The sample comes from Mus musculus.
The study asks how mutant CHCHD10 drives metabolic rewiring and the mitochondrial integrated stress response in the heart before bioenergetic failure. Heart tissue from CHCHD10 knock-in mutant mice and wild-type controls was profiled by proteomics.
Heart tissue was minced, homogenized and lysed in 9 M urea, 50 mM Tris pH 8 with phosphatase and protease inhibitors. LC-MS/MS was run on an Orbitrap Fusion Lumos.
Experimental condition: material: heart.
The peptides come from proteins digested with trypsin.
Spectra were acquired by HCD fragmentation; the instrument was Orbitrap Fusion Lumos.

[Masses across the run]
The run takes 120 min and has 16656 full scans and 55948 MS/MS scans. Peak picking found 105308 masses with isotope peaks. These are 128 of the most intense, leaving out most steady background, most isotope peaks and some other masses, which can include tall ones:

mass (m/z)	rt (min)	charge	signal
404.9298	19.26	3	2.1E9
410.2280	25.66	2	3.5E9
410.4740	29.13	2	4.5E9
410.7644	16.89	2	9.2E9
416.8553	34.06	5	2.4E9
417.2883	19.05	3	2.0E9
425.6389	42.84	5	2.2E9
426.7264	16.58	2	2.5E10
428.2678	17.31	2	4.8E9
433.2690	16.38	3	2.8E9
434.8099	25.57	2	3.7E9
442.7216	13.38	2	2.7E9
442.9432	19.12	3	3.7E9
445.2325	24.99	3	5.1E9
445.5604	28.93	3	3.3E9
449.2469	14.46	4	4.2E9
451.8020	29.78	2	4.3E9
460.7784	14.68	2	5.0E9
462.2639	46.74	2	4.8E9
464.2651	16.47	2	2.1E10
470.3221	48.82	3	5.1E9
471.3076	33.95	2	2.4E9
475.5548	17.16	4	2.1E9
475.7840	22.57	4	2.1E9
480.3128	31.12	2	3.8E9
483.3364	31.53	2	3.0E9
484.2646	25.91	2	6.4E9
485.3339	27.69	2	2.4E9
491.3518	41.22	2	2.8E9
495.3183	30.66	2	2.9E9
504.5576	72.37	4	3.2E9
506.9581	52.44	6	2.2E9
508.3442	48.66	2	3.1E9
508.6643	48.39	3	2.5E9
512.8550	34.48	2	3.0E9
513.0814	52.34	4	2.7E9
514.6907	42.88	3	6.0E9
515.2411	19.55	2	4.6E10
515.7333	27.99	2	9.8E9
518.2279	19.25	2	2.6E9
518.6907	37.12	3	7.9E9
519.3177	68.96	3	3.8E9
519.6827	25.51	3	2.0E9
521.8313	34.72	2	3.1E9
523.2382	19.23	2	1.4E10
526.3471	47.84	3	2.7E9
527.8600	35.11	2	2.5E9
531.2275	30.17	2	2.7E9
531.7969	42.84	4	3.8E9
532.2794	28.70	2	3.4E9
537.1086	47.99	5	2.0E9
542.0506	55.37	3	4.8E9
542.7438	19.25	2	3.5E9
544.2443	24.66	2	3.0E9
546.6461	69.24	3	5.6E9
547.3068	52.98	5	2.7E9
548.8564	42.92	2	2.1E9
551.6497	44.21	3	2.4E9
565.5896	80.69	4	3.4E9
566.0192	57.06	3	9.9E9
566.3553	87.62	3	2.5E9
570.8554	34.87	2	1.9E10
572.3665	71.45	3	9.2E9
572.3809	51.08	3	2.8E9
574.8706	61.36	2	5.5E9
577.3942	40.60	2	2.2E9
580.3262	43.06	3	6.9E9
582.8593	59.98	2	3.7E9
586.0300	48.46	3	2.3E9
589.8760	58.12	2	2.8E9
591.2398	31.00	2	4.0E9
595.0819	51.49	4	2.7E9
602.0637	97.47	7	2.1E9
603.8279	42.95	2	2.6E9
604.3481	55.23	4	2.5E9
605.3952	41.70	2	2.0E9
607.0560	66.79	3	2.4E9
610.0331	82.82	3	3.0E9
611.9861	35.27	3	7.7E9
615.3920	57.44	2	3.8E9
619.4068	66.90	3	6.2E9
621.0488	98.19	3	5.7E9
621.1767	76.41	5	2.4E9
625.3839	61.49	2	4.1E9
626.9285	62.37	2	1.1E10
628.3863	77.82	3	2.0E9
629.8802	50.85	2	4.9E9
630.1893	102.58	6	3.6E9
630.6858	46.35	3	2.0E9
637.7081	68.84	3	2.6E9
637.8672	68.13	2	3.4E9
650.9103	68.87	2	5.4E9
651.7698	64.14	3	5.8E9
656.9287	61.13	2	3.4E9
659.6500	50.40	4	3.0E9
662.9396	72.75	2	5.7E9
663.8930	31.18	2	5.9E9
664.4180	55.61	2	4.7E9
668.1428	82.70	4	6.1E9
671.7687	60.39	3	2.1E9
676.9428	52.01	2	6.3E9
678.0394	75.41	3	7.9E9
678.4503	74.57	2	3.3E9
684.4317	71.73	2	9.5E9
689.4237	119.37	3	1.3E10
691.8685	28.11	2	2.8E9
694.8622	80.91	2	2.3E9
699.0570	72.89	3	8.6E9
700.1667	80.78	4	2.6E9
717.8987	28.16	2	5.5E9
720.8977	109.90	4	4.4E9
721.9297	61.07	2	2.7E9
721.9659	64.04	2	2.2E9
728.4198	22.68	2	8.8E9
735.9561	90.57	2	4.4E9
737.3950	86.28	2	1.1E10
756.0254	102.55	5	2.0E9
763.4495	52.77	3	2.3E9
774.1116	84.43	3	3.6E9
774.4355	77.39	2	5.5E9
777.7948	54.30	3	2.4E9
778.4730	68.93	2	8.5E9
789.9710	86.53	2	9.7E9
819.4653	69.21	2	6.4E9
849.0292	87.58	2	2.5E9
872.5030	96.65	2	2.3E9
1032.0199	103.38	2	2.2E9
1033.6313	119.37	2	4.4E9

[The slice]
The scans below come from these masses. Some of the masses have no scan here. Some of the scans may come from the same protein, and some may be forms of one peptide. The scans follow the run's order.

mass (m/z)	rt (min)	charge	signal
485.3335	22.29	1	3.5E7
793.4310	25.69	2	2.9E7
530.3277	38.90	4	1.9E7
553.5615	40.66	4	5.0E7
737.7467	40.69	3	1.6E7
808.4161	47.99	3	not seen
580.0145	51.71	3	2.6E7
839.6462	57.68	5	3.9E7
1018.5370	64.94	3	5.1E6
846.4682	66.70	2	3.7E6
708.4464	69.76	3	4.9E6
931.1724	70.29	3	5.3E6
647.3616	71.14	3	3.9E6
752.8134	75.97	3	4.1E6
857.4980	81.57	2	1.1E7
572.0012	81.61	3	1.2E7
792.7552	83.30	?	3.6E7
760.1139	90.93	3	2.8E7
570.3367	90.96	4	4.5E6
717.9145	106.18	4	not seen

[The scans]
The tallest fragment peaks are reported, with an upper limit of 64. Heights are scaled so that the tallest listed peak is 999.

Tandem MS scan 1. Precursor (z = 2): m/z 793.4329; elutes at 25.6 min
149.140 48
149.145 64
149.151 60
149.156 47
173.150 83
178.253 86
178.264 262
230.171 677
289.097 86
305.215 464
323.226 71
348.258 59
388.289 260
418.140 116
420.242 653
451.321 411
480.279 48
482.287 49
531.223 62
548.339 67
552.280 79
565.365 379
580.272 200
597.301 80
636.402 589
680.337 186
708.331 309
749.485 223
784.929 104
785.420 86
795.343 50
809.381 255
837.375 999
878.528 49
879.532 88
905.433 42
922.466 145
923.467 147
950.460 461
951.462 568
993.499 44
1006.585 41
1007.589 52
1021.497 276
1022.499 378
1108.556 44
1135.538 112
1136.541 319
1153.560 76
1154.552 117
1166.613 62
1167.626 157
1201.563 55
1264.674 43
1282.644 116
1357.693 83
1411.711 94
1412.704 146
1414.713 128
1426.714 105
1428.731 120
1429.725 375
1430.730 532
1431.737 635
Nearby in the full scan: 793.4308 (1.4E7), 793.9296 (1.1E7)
Peaks accounted for: y1 +K(+304.21) (451.321) | y2 +N (565.365) | y3 +A (636.402) | y4 +I (749.485) | y5 +E (878.528) | y6 +Q (1006.585) | y7 +C(+57.02) (1166.613) | b1 +(+304.21)-D (420.242) | b2 +C(+57.02) (580.272) | b3 +Q (708.331) | b4 +E (837.375) | b5 +I (950.460) | b6 +A (1021.497) | b7 +N (1135.538) | y2-NH3 (548.339) | a2 (552.280) | a3 (680.337) | a4 (809.381) | a5 (922.466) | a6 (993.499) | internal C(+57.02)Q (289.097) | internal C(+57.02)QE (418.140) | internal C(+57.02)QEI (531.223) | tag ion (305.215) | a5 M+1 (923.467)
Suggested sequence: (+304.21)-DC(+57.02)QEIANK(+304.21) - 99%

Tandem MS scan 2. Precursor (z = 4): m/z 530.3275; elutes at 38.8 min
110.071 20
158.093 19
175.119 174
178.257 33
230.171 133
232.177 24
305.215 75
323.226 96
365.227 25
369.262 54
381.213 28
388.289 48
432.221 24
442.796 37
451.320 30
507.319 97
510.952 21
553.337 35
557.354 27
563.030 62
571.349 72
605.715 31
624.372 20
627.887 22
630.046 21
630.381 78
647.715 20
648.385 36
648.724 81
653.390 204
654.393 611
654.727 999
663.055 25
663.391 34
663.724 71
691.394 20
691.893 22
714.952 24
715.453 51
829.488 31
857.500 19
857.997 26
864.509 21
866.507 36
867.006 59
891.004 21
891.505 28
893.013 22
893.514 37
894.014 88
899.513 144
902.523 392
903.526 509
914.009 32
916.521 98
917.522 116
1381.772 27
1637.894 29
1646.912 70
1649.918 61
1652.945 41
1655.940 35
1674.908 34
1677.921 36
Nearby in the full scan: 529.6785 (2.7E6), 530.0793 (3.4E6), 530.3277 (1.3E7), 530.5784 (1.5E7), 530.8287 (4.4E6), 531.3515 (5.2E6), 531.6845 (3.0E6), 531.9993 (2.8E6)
Peaks accounted for: y1 +R (175.119) | y3 +QE (432.221) | y6 2+ +QLK(+304.21) (553.337) | y8 +FE (1381.772) | y8 2+ (691.394) | b1 2+ +(+304.21)-K(+304.21) (369.262) | b2 2+ +F (442.796) | b3 2+ +E (507.319) | b4 2+ +Q (571.349) | b5 2+ +L (627.887) | b6 3+ +K(+304.21) (563.030) | b7 3+ +Q (605.715) | b8 3+ +E (648.724) | y1-NH3 (158.093) | tag ion (305.215) | y8 2+ M+1 (691.893)
Suggested sequence: (+304.21)-K(+304.21)FEQLK(+304.21)QER - 90%

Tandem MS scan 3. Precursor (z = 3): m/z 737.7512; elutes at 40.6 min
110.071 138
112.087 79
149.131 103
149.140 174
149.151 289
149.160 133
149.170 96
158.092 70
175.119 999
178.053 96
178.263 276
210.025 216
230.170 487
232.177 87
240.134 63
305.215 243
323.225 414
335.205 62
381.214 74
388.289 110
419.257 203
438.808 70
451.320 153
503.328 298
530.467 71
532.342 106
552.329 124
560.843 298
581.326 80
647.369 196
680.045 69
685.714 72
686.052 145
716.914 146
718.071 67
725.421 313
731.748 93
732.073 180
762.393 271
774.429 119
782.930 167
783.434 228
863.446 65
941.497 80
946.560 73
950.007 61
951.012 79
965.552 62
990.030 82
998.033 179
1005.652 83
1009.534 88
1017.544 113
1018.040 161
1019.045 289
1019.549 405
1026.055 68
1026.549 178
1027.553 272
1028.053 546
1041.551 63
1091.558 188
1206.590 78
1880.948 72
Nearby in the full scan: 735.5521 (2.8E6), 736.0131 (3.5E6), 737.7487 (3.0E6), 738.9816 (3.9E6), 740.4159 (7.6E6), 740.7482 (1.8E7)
Peaks accounted for: y1 +R (175.119) | y4 2+ +K(+304.21)LR (438.808) | y5 +E (1005.652) | y5 2+ (503.328) | y6 2+ +D (560.843) | y9 2+ +TID (725.421) | y10 2+ +D (782.930) | b1 +(+304.21)-N (419.257) | b2 +L (532.342) | b3 +D (647.369) | b4 +D (762.393) | b5 +T (863.446) | b7 +ID (1091.558) | b8 +D (1206.590) | y1-NH3 (158.092) | y6-NH3 2+ (552.329) | y9-NH3 2+ (716.914) | y10-NH3 2+ (774.429) | p-H2O 3+ (731.748) | p-NH3 3+ (732.073) | imm(R-NH3) (112.087) | tag ion (305.215) | y10 2+ M+1 (783.434)
Suggested sequence: (+304.21)-NLDDTIDDEK(+304.21)LRR - 90%

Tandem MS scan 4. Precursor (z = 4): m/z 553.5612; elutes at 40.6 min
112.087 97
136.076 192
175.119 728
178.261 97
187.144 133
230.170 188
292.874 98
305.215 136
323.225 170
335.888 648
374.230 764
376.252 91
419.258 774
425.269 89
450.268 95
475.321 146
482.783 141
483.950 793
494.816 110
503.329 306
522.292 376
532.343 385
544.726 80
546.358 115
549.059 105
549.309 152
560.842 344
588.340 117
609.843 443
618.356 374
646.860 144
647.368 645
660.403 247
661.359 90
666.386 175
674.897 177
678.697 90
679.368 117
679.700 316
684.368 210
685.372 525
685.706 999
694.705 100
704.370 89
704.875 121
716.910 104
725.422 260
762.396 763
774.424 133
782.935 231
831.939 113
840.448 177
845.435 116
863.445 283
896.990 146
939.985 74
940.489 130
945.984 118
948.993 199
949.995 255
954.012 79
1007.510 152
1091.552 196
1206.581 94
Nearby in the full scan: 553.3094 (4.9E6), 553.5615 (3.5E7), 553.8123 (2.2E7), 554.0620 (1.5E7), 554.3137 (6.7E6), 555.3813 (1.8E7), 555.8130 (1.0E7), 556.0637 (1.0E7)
The same neutral mass as scan 3, at another charge and at about the same time. Recurring here: that scan's b5, b7, b8, y1, y5 2+, y6 2+, y9 2+ and y10 2+.
Peaks accounted for: y1 +R (175.119) | y4 3+ +K(+304.21)LR (292.874) | y5 2+ +E (503.329) | y5 3+ (335.888) | y6 2+ +D (560.842) | y6 3+ (374.230) | y7 2+ +D (618.356) | y8 2+ +I (674.897) | y8 3+ (450.268) | y9 2+ +T (725.422) | y9 3+ (483.950) | y10 2+ +D (782.935) | y10 3+ (522.292) | y11 2+ +D (840.448) | y12 2+ +L (896.990) | b1 +(+304.21)-N (419.258) | b2 +L (532.343) | b3 +D (647.368) | b4 +D (762.396) | b5 +T (863.445) | b7 +ID (1091.552) | b8 +D (1206.581) | y5-NH3 2+ (494.816) | y7-NH3 2+ (609.843) | y8-NH3 2+ (666.386) | y9-NH3 2+ (716.910) | y10-NH3 2+ (774.424) | y11-NH3 2+ (831.939) | b5-H2O (845.435) | p-H2O 4+ (549.059) | p-NH3 4+ (549.309) | imm(R-NH3) (112.087) | tag ion (305.215)
Suggested sequence: (+304.21)-NLDDTIDDEK(+304.21)LRR - 99%

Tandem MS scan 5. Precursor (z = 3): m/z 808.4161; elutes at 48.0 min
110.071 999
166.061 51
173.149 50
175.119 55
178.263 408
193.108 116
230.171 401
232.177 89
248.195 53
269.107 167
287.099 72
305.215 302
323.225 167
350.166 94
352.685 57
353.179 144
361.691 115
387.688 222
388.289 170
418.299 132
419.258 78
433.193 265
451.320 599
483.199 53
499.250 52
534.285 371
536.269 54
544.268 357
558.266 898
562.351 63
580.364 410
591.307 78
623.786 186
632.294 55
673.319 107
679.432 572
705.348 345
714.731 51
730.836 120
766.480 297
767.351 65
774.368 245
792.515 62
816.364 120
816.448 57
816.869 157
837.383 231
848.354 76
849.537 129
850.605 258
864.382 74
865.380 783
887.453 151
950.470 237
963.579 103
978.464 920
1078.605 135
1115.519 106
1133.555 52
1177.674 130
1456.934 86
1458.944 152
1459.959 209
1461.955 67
Peaks accounted for: y1 +K(+304.21) (451.320) | y2 +E (580.364) | y3 +V (679.432) | y4 +I (792.515) | y5 +G (849.537) | y6 +N (963.579) | y7 +D (1078.605) | y8 +V (1177.674) | b1 +(+304.21)-N (419.258) | b2 +D (534.285) | b3 +G (591.307) | b4 +N (705.348) | b5 +C(+57.02) (865.380) | b6 +I (978.464) | b7 +H (1115.519) | b7 2+ (558.266) | b8 2+ +M (623.786) | b9 2+ +V (673.319) | b10 2+ +D (730.836) | b12 2+ +NG (816.364) | y2-H2O (562.351) | b5-NH3 (848.354) | a5 (837.383) | a6 (950.470) | internal HM (269.107) | internal DGN (287.099) | internal HMVD (483.199) | imm(H) (110.071) | tag ion (305.215) | b12 2+ M+1 (816.869)
Suggested sequence: (+304.21)-NDGNC(+57.02)IHMVDNGIVEK(+304.21) - 99%

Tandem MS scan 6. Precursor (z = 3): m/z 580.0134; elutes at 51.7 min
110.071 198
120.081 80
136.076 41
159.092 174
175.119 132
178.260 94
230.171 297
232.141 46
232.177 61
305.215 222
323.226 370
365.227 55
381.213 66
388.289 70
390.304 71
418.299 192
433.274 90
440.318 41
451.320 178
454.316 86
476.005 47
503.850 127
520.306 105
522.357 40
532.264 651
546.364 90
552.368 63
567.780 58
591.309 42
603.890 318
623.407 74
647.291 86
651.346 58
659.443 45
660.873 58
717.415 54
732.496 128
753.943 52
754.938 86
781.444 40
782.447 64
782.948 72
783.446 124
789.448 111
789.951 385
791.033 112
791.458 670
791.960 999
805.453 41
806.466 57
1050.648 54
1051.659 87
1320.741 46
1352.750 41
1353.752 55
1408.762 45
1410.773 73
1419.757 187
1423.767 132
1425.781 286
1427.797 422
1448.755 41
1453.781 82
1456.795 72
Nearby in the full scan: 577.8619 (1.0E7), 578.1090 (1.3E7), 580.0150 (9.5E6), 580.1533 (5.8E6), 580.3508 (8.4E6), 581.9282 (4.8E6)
Peaks accounted for: y1 +R (175.119) | y2 +G (232.141) | y4 +WN (532.264) | y5 +D (647.291) | y8 +QLK(+304.21) (1320.741) | y8 2+ (660.873) | b1 +(+304.21)-I (418.299) | b2 +Q (546.364) | b3 +L (659.443) | b5 2+ +K(+304.21)D (603.890) | a1 (390.304) | imm(W) (159.092) | tag ion (305.215)
Suggested sequence: (+304.21)-IQLK(+304.21)DWNGR - 99%

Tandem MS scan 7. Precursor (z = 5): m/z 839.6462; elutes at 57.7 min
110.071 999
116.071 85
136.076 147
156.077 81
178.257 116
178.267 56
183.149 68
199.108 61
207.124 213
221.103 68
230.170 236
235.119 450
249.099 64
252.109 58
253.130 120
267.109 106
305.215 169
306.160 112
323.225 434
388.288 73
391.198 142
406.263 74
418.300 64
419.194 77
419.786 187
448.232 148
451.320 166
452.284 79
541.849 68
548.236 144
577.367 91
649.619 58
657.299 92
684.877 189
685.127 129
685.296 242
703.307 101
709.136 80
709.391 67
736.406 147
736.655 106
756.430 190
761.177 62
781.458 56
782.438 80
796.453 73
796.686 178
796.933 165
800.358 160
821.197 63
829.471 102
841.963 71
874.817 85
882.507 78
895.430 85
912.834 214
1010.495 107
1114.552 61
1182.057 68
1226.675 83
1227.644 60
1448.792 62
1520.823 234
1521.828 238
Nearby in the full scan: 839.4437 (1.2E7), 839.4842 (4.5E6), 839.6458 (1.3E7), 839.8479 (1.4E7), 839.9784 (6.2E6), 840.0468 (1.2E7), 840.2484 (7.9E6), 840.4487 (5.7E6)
Peaks accounted for: no assignments
Suggested sequence: unknown

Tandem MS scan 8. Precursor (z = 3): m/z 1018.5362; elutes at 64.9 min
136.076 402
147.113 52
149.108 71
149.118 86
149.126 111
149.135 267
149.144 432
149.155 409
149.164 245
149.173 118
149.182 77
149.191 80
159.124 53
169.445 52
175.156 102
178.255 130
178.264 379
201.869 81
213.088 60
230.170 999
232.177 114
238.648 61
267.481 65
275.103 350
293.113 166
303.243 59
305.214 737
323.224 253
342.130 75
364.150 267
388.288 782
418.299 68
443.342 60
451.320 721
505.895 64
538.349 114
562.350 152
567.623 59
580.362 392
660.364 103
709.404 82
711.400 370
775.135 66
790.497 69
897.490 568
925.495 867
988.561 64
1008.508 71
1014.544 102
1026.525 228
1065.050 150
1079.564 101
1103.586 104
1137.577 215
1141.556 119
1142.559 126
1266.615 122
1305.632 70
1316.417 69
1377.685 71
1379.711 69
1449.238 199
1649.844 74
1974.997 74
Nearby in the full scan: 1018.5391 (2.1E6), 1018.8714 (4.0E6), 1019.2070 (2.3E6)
Peaks accounted for: y1 +K(+304.21) (451.320) | y2 +E (580.362) | y3 +M (711.400) | y4 +W (897.490) | y5 +E (1026.525) | y6 +D (1141.556) | y12 2+ (1065.050) | b2 +(+42.01)-SY (293.113) | b3 +A (364.150) | b5 +EK(+304.21) (925.495) | b7 +PD (1137.577) | b8 +E (1266.615) | b9 +I (1379.711) | b12 2+ +TK(+304.21)D (1014.544) | y2-H2O (562.350) | y5-H2O (1008.508) | b2-H2O (275.103) | internal PD (213.088) | internal PDE (342.130) | internal PDEITK(+304.21) (988.561) | imm(Y) (136.076) | tag ion (305.214) | y6 M+1 (1142.559)
Suggested sequence: (+42.01)-SYAEK(+304.21)PDEITK(+304.21)DEWMEK(+304.21) - 99%

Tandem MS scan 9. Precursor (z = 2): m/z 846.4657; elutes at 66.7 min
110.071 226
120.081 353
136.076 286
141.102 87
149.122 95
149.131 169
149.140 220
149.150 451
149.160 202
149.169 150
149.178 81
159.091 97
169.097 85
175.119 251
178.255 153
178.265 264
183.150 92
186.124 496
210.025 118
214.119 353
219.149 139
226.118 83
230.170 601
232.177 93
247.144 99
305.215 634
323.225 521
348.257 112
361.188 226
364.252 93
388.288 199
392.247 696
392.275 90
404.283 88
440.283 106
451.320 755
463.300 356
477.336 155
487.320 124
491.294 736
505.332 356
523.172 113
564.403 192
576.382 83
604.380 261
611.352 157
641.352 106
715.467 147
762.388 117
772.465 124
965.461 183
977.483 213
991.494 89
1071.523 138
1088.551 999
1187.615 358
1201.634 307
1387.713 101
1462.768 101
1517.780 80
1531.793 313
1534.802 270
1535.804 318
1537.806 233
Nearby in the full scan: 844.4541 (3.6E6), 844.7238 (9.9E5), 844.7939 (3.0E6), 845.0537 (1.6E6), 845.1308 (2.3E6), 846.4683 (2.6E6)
Peaks accounted for: y1 +R (175.119) | y7 (762.388) | y10 +AGT (991.494) | y11 +P (1088.551) | y12 +L (1201.634) | b1 +(+304.21)-W (491.294) | b2 +L (604.380) | b4 +PA (772.465) | y11-NH3 (1071.523) | a1 (463.300) | a2 (576.382) | internal PAG (226.118) | imm(F) (120.081) | imm(W) (159.091) | tag ion (305.215)
Suggested sequence: (+304.21)-WLPAGTGPQAFSR - 99%

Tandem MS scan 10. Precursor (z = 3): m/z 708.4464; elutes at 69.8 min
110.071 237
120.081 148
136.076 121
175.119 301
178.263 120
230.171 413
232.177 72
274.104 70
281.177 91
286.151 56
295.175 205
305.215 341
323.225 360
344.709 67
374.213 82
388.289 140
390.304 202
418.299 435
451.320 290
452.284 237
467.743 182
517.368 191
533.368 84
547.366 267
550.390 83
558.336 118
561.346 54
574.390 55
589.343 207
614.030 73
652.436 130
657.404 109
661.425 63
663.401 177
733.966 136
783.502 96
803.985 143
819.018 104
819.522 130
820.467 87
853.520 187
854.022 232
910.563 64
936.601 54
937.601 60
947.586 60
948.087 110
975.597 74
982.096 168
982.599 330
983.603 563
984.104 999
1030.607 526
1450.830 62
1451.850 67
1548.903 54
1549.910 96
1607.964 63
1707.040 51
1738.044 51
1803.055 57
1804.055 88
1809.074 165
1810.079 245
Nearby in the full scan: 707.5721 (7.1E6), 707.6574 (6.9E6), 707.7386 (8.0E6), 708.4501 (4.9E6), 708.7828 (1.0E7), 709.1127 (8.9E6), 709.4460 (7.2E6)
Peaks accounted for: y1 +R (175.119) | y3 +AQ (374.213) | y5 +AL (558.336) | y6 +V (657.404) | y7 +Y (820.467) | y9 +PL (1030.607) | y12 2+ +GSK(+304.21) (803.985) | y13 2+ +V (853.520) | b1 +(+304.21)-I (418.299) | b2 +V (517.368) | b3 +G (574.390) | b4 +S (661.425) | b5 2+ +K(+304.21) (547.366) | b7 2+ +PL (652.436) | b8 2+ +Y (733.966) | b9 2+ +V (783.502) | b10 2+ +A (819.018) | y2-NH3 (286.151) | a1 (390.304) | imm(Y) (136.076) | tag ion (305.215) | b10 2+ M+1 (819.522) | y13 2+ M+1 (854.022)
Suggested sequence: (+304.21)-IVGSK(+304.21)PLYVALAQR - 99%

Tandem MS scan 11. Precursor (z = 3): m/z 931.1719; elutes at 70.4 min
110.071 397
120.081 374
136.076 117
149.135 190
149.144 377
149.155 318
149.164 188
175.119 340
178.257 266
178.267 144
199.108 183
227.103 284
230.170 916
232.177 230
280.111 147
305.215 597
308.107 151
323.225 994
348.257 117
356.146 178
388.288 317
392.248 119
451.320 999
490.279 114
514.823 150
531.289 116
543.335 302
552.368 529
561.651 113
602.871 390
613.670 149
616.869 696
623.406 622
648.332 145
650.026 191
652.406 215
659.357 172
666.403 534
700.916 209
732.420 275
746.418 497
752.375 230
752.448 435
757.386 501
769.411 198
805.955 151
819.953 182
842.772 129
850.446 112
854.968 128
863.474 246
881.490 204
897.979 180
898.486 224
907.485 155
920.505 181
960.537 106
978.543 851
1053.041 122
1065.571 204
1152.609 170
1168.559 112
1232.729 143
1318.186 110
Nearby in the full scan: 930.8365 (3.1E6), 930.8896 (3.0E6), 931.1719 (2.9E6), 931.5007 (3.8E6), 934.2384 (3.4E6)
Peaks accounted for: y1 +K(+304.21) (451.320) | y2 +T (552.368) | y3 +A (623.406) | y4 +E (752.448) | y5 +E (881.490) | y6 +P (978.543) | y7 +S (1065.571) | y8 +S (1152.609) | b1 +(+304.21)-S (392.248) | b4 2+ +K(+304.21)GF (514.823) | b5 2+ +G (543.335) | b6 +F (1232.729) | b6 2+ (616.869) | b7 2+ +V (666.403) | b8 2+ +C(+57.02) (746.418) | b9 2+ +F (819.953) | b10 2+ +S (863.474) | y6-H2O (960.537) | b11-H2O 2+ (897.979) | internal PE-CO (199.108) | internal PE (227.103) | internal C(+57.02)F-CO (280.111) | internal C(+57.02)F (308.107) | internal PEE (356.146) | imm(F) (120.081) | tag ion (305.215) | b11-H2O 2+ M+1 (898.486)
Suggested sequence: (+304.21)-SK(+304.21)GFGFVC(+57.02)FSSPEEATK(+304.21) selected as M+1 - 99%

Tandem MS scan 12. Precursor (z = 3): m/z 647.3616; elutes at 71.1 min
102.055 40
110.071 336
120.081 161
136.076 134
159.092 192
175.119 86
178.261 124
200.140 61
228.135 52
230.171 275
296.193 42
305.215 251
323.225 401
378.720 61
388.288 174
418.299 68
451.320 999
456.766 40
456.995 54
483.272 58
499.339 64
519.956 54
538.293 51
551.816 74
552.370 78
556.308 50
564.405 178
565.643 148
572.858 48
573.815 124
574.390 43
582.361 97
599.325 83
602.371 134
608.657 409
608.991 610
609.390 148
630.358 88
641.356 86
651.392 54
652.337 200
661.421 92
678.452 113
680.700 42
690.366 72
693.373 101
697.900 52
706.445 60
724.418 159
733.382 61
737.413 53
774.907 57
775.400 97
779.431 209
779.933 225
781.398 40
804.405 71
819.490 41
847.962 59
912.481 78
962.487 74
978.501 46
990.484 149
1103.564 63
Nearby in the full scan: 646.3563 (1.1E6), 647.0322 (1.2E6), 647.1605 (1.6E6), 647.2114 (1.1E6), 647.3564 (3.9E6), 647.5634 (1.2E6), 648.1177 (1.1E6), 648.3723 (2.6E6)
Peaks accounted for: y1 +K(+304.21) (451.320) | y2 +T (552.370) | y3 +G (609.390) | y4 +D (724.418) | b4 (483.272) | b7 +YTG (804.405) | b8 +W (990.484) | b9 +L (1103.564) | y3-H2O 2+ (296.193) | y5-H2O (819.490) | y13-NH3 2+ (912.481) | a8 (962.487) | p-H2O 3+ (641.356) | imm(H) (110.071) | imm(F) (120.081) | imm(Y) (136.076) | imm(W) (159.092) | tag ion (305.215)
Suggested sequence: VFVHYTGWLLDGTK(+304.21) - 99%

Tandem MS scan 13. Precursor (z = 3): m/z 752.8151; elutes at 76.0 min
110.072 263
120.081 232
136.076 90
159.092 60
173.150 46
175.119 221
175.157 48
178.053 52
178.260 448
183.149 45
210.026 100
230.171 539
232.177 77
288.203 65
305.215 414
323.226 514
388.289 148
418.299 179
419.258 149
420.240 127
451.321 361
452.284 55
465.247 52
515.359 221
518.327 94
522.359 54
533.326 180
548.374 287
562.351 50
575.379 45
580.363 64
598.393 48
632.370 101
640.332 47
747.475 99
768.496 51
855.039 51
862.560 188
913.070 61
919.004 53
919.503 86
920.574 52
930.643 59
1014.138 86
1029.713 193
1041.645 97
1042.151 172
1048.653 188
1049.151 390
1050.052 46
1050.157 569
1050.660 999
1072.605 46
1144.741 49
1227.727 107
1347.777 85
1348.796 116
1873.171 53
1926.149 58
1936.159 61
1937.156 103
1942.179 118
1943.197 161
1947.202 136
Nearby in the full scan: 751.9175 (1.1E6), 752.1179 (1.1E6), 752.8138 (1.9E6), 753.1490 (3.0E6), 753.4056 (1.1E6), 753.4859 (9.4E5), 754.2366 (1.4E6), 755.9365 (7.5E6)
Peaks accounted for: y1 +K(+304.21) (451.321) | y2 +P (548.374) | y5 +LLR (930.643) | y6 +V (1029.713) | y6 2+ (515.359) | y7 +D (1144.741) | y9 2+ +FK(+304.21) (862.560) | y9 3+ (575.379) | b1 +(+304.21)-L (418.299) | b2 +D (533.326) | b5 +FK(+304.21)D (1227.727) | b9 2+ (855.039) | imm(F) (120.081) | tag ion (305.215)
Suggested sequence: (+304.21)-LDFK(+304.21)DVLLRPK(+304.21) - 99%

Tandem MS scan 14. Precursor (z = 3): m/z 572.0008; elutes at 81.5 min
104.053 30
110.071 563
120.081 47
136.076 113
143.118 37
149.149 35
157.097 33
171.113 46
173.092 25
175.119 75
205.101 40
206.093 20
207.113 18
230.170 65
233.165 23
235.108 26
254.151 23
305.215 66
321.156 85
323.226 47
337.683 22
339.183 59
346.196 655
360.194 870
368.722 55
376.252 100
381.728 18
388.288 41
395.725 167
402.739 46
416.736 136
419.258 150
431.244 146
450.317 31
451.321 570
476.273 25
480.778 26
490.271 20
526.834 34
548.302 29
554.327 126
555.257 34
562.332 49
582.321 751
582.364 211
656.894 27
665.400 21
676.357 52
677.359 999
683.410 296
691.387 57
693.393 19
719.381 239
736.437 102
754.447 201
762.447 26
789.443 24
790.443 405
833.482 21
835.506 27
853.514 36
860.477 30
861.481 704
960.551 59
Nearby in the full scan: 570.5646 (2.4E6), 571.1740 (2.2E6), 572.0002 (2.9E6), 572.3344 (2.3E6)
Peaks accounted for: y1 +K(+304.21) (451.321) | y2 +M (582.364) | y3 +T (683.410) | y4 +A (754.447) | y5 +V (853.514) | b1 +(+304.21)-A (376.252) | b2 +W (562.332) | b3 +D (677.359) | b4 +I (790.443) | b5 +A (861.481) | b6 +V (960.551) | y3-H2O (665.400) | y4-H2O (736.437) | y4-H2O 2+ (368.722) | y5-H2O (835.506) | a4 (762.447) | a5 (833.482) | internal AV-CO (143.118) | internal AV (171.113) | internal AT (173.092) | imm(M) (104.053) | tag ion (305.215)
Suggested sequence: (+304.21)-AWDIAVATMK(+304.21) - 99%

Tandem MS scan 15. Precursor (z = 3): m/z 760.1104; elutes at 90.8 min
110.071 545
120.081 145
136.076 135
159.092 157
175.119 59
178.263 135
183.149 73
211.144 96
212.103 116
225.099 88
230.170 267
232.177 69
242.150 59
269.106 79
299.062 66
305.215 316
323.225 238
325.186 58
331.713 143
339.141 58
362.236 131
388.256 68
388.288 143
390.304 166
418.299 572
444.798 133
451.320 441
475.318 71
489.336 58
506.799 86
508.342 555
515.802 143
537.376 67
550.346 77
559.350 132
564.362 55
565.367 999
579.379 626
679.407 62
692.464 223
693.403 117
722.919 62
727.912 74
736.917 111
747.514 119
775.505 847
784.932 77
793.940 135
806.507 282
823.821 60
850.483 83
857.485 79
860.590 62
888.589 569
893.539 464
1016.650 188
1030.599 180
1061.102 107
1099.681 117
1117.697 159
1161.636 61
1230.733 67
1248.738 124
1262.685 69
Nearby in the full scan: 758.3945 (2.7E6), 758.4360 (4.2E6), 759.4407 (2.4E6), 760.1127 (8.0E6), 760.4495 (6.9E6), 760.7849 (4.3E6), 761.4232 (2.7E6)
Peaks accounted for: y1 +K(+304.21) (451.320) | y2 +G (508.342) | y3 +A (579.379) | y4 +L (692.464) | y5 +N (806.507) | y6 +S (893.539) | y7 +H (1030.599) | y7 2+ (515.802) | y8 +M (1161.636) | y9 +T (1262.685) | y13 2+ (857.485) | b1 +(+304.21)-L (418.299) | b2 +F (565.367) | b4 +PL (775.505) | b5 +I (888.589) | b6 +Q (1016.650) | b7 +T (1117.697) | b8 +M (1248.738) | b9 2+ +H (693.403) | b10 2+ +S (736.917) | b11 2+ +N (793.940) | b12 2+ +L (850.483) | y7-H2O 2+ (506.799) | b7-H2O (1099.681) | b8-H2O (1230.733) | b10-H2O 2+ (727.912) | b11-H2O 2+ (784.932) | a1 (390.304) | a2 (537.376) | a4 (747.514) | a5 (860.590) | internal PL-CO (183.149) | internal PL (211.144) | internal HS (225.099) | internal IQ (242.150) | internal MH (269.106) | internal HSN (339.141) | imm(H) (110.071) | imm(F) (120.081) | tag ion (305.215)
Suggested sequence: (+304.21)-LFPLIQTMHSNLAGK(+304.21) - 99%

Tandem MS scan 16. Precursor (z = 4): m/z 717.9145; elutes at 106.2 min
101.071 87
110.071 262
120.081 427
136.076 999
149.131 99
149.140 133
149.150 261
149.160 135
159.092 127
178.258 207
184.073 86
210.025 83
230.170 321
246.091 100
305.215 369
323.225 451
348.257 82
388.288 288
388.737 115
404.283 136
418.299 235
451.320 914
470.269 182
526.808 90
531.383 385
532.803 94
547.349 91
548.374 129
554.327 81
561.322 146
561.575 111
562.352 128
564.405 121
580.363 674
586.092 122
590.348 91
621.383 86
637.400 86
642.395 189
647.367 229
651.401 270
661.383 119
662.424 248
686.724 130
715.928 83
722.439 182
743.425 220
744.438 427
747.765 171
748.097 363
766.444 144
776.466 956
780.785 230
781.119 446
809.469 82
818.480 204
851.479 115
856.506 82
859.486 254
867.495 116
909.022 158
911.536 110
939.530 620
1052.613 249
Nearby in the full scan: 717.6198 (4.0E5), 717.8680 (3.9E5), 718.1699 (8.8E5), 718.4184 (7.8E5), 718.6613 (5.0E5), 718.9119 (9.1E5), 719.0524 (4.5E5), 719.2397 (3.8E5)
Peaks accounted for: y1 +K(+304.21) (451.320) | y2 +E (580.363) | y3 +A (651.401) | y4 +A (722.439) | y5 +E (851.479) | y6 2+ +K(+304.21) (642.395) | y7 2+ +F (715.928) | y8 2+ +G (744.438) | y10 2+ +TE (859.486) | y11 2+ +V (909.022) | b1 +(+304.21)-L (418.299) | b2 +I (531.383) | b3 +M (662.424) | b4 +N (776.466) | b5 +Y (939.530) | b6 +L (1052.613) | y2-H2O (562.352) | a5 (911.536) | internal MN (246.091) | internal GFK(+304.21) (637.400) | internal EGFK(+304.21) (766.444) | imm(F) (120.081) | imm(Y) (136.076) | tag ion (305.215)
Suggested sequence: (+304.21)-LIMNYLVTEGFK(+304.21)EAAEK(+304.21) - 99%

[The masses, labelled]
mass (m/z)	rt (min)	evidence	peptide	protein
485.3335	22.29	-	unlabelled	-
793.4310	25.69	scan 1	(+304.21)-DC(+57.02)QEIANK(+304.21)	Fgg
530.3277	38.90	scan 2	(+304.21)-K(+304.21)FEQLK(+304.21)QER	Pabpc4
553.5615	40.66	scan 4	(+304.21)-NLDDTIDDEK(+304.21)LRR	Pabpc4
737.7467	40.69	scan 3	(+304.21)-NLDDTIDDEK(+304.21)LRR	Pabpc4
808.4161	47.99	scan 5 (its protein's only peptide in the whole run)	(+304.21)-NDGNC(+57.02)IHMVDNGIVEK(+304.21)	Rap1gds1 (rests on one peptide)
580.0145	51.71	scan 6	(+304.21)-IQLK(+304.21)DWNGR	Fgg
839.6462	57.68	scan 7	unlabelled	-
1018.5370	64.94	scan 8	(+42.01)-SYAEK(+304.21)PDEITK(+304.21)DEWMEK(+304.21)	Gid8
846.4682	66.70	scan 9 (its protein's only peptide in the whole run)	(+304.21)-WLPAGTGPQAFSR	Vasp (rests on one peptide)
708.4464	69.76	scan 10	(+304.21)-IVGSK(+304.21)PLYVALAQR	Pabpc4
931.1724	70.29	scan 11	(+304.21)-SK(+304.21)GFGFVC(+57.02)FSSPEEATK(+304.21) selected as M+1	Pabpc4 (or a close relative)
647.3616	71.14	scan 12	VFVHYTGWLLDGTK(+304.21)	Fkbp4
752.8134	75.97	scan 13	(+304.21)-LDFK(+304.21)DVLLRPK(+304.21)	Gmpr (or a close relative)
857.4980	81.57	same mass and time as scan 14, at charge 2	(+304.21)-AWDIAVATMK(+304.21)	Fkbp4
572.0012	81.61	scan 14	(+304.21)-AWDIAVATMK(+304.21)	Fkbp4
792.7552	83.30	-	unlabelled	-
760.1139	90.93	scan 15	(+304.21)-LFPLIQTMHSNLAGK(+304.21)	Pabpc4
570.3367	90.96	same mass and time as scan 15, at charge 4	(+304.21)-LFPLIQTMHSNLAGK(+304.21)	Pabpc4
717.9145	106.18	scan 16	(+304.21)-LIMNYLVTEGFK(+304.21)EAAEK(+304.21)	Gid8

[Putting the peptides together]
- Scans 1 and 6: 2 peptides of Fibrinogen gamma chain (Fgg, Q8VCM7). These scans cover residues 177-184 and 273-281 of its 436 residues.
- Scans 2, 3, 4, 10, 11 and 15: 5 peptides of Polyadenylate-binding protein (Pabpc4, Q6PHQ9). These scans cover residues 279-287, 300-312, 332-348, 357-370 and 591-605 of its 660 residues. 1 of the peptides could also come from a close relative.
- Scans 8 and 16: 2 peptides of Glucose-induced degradation protein 8 homolog (Gid8, Q9D7M1). These scans cover residues 2-18 and 32-48 of its 228 residues.
- Scans 12 and 14: 2 peptides of Peptidyl-prolyl cis-trans isomerase FKBP4 (Fkbp4, P30416). These scans cover residues 53-66 and 89-98 of its 458 residues.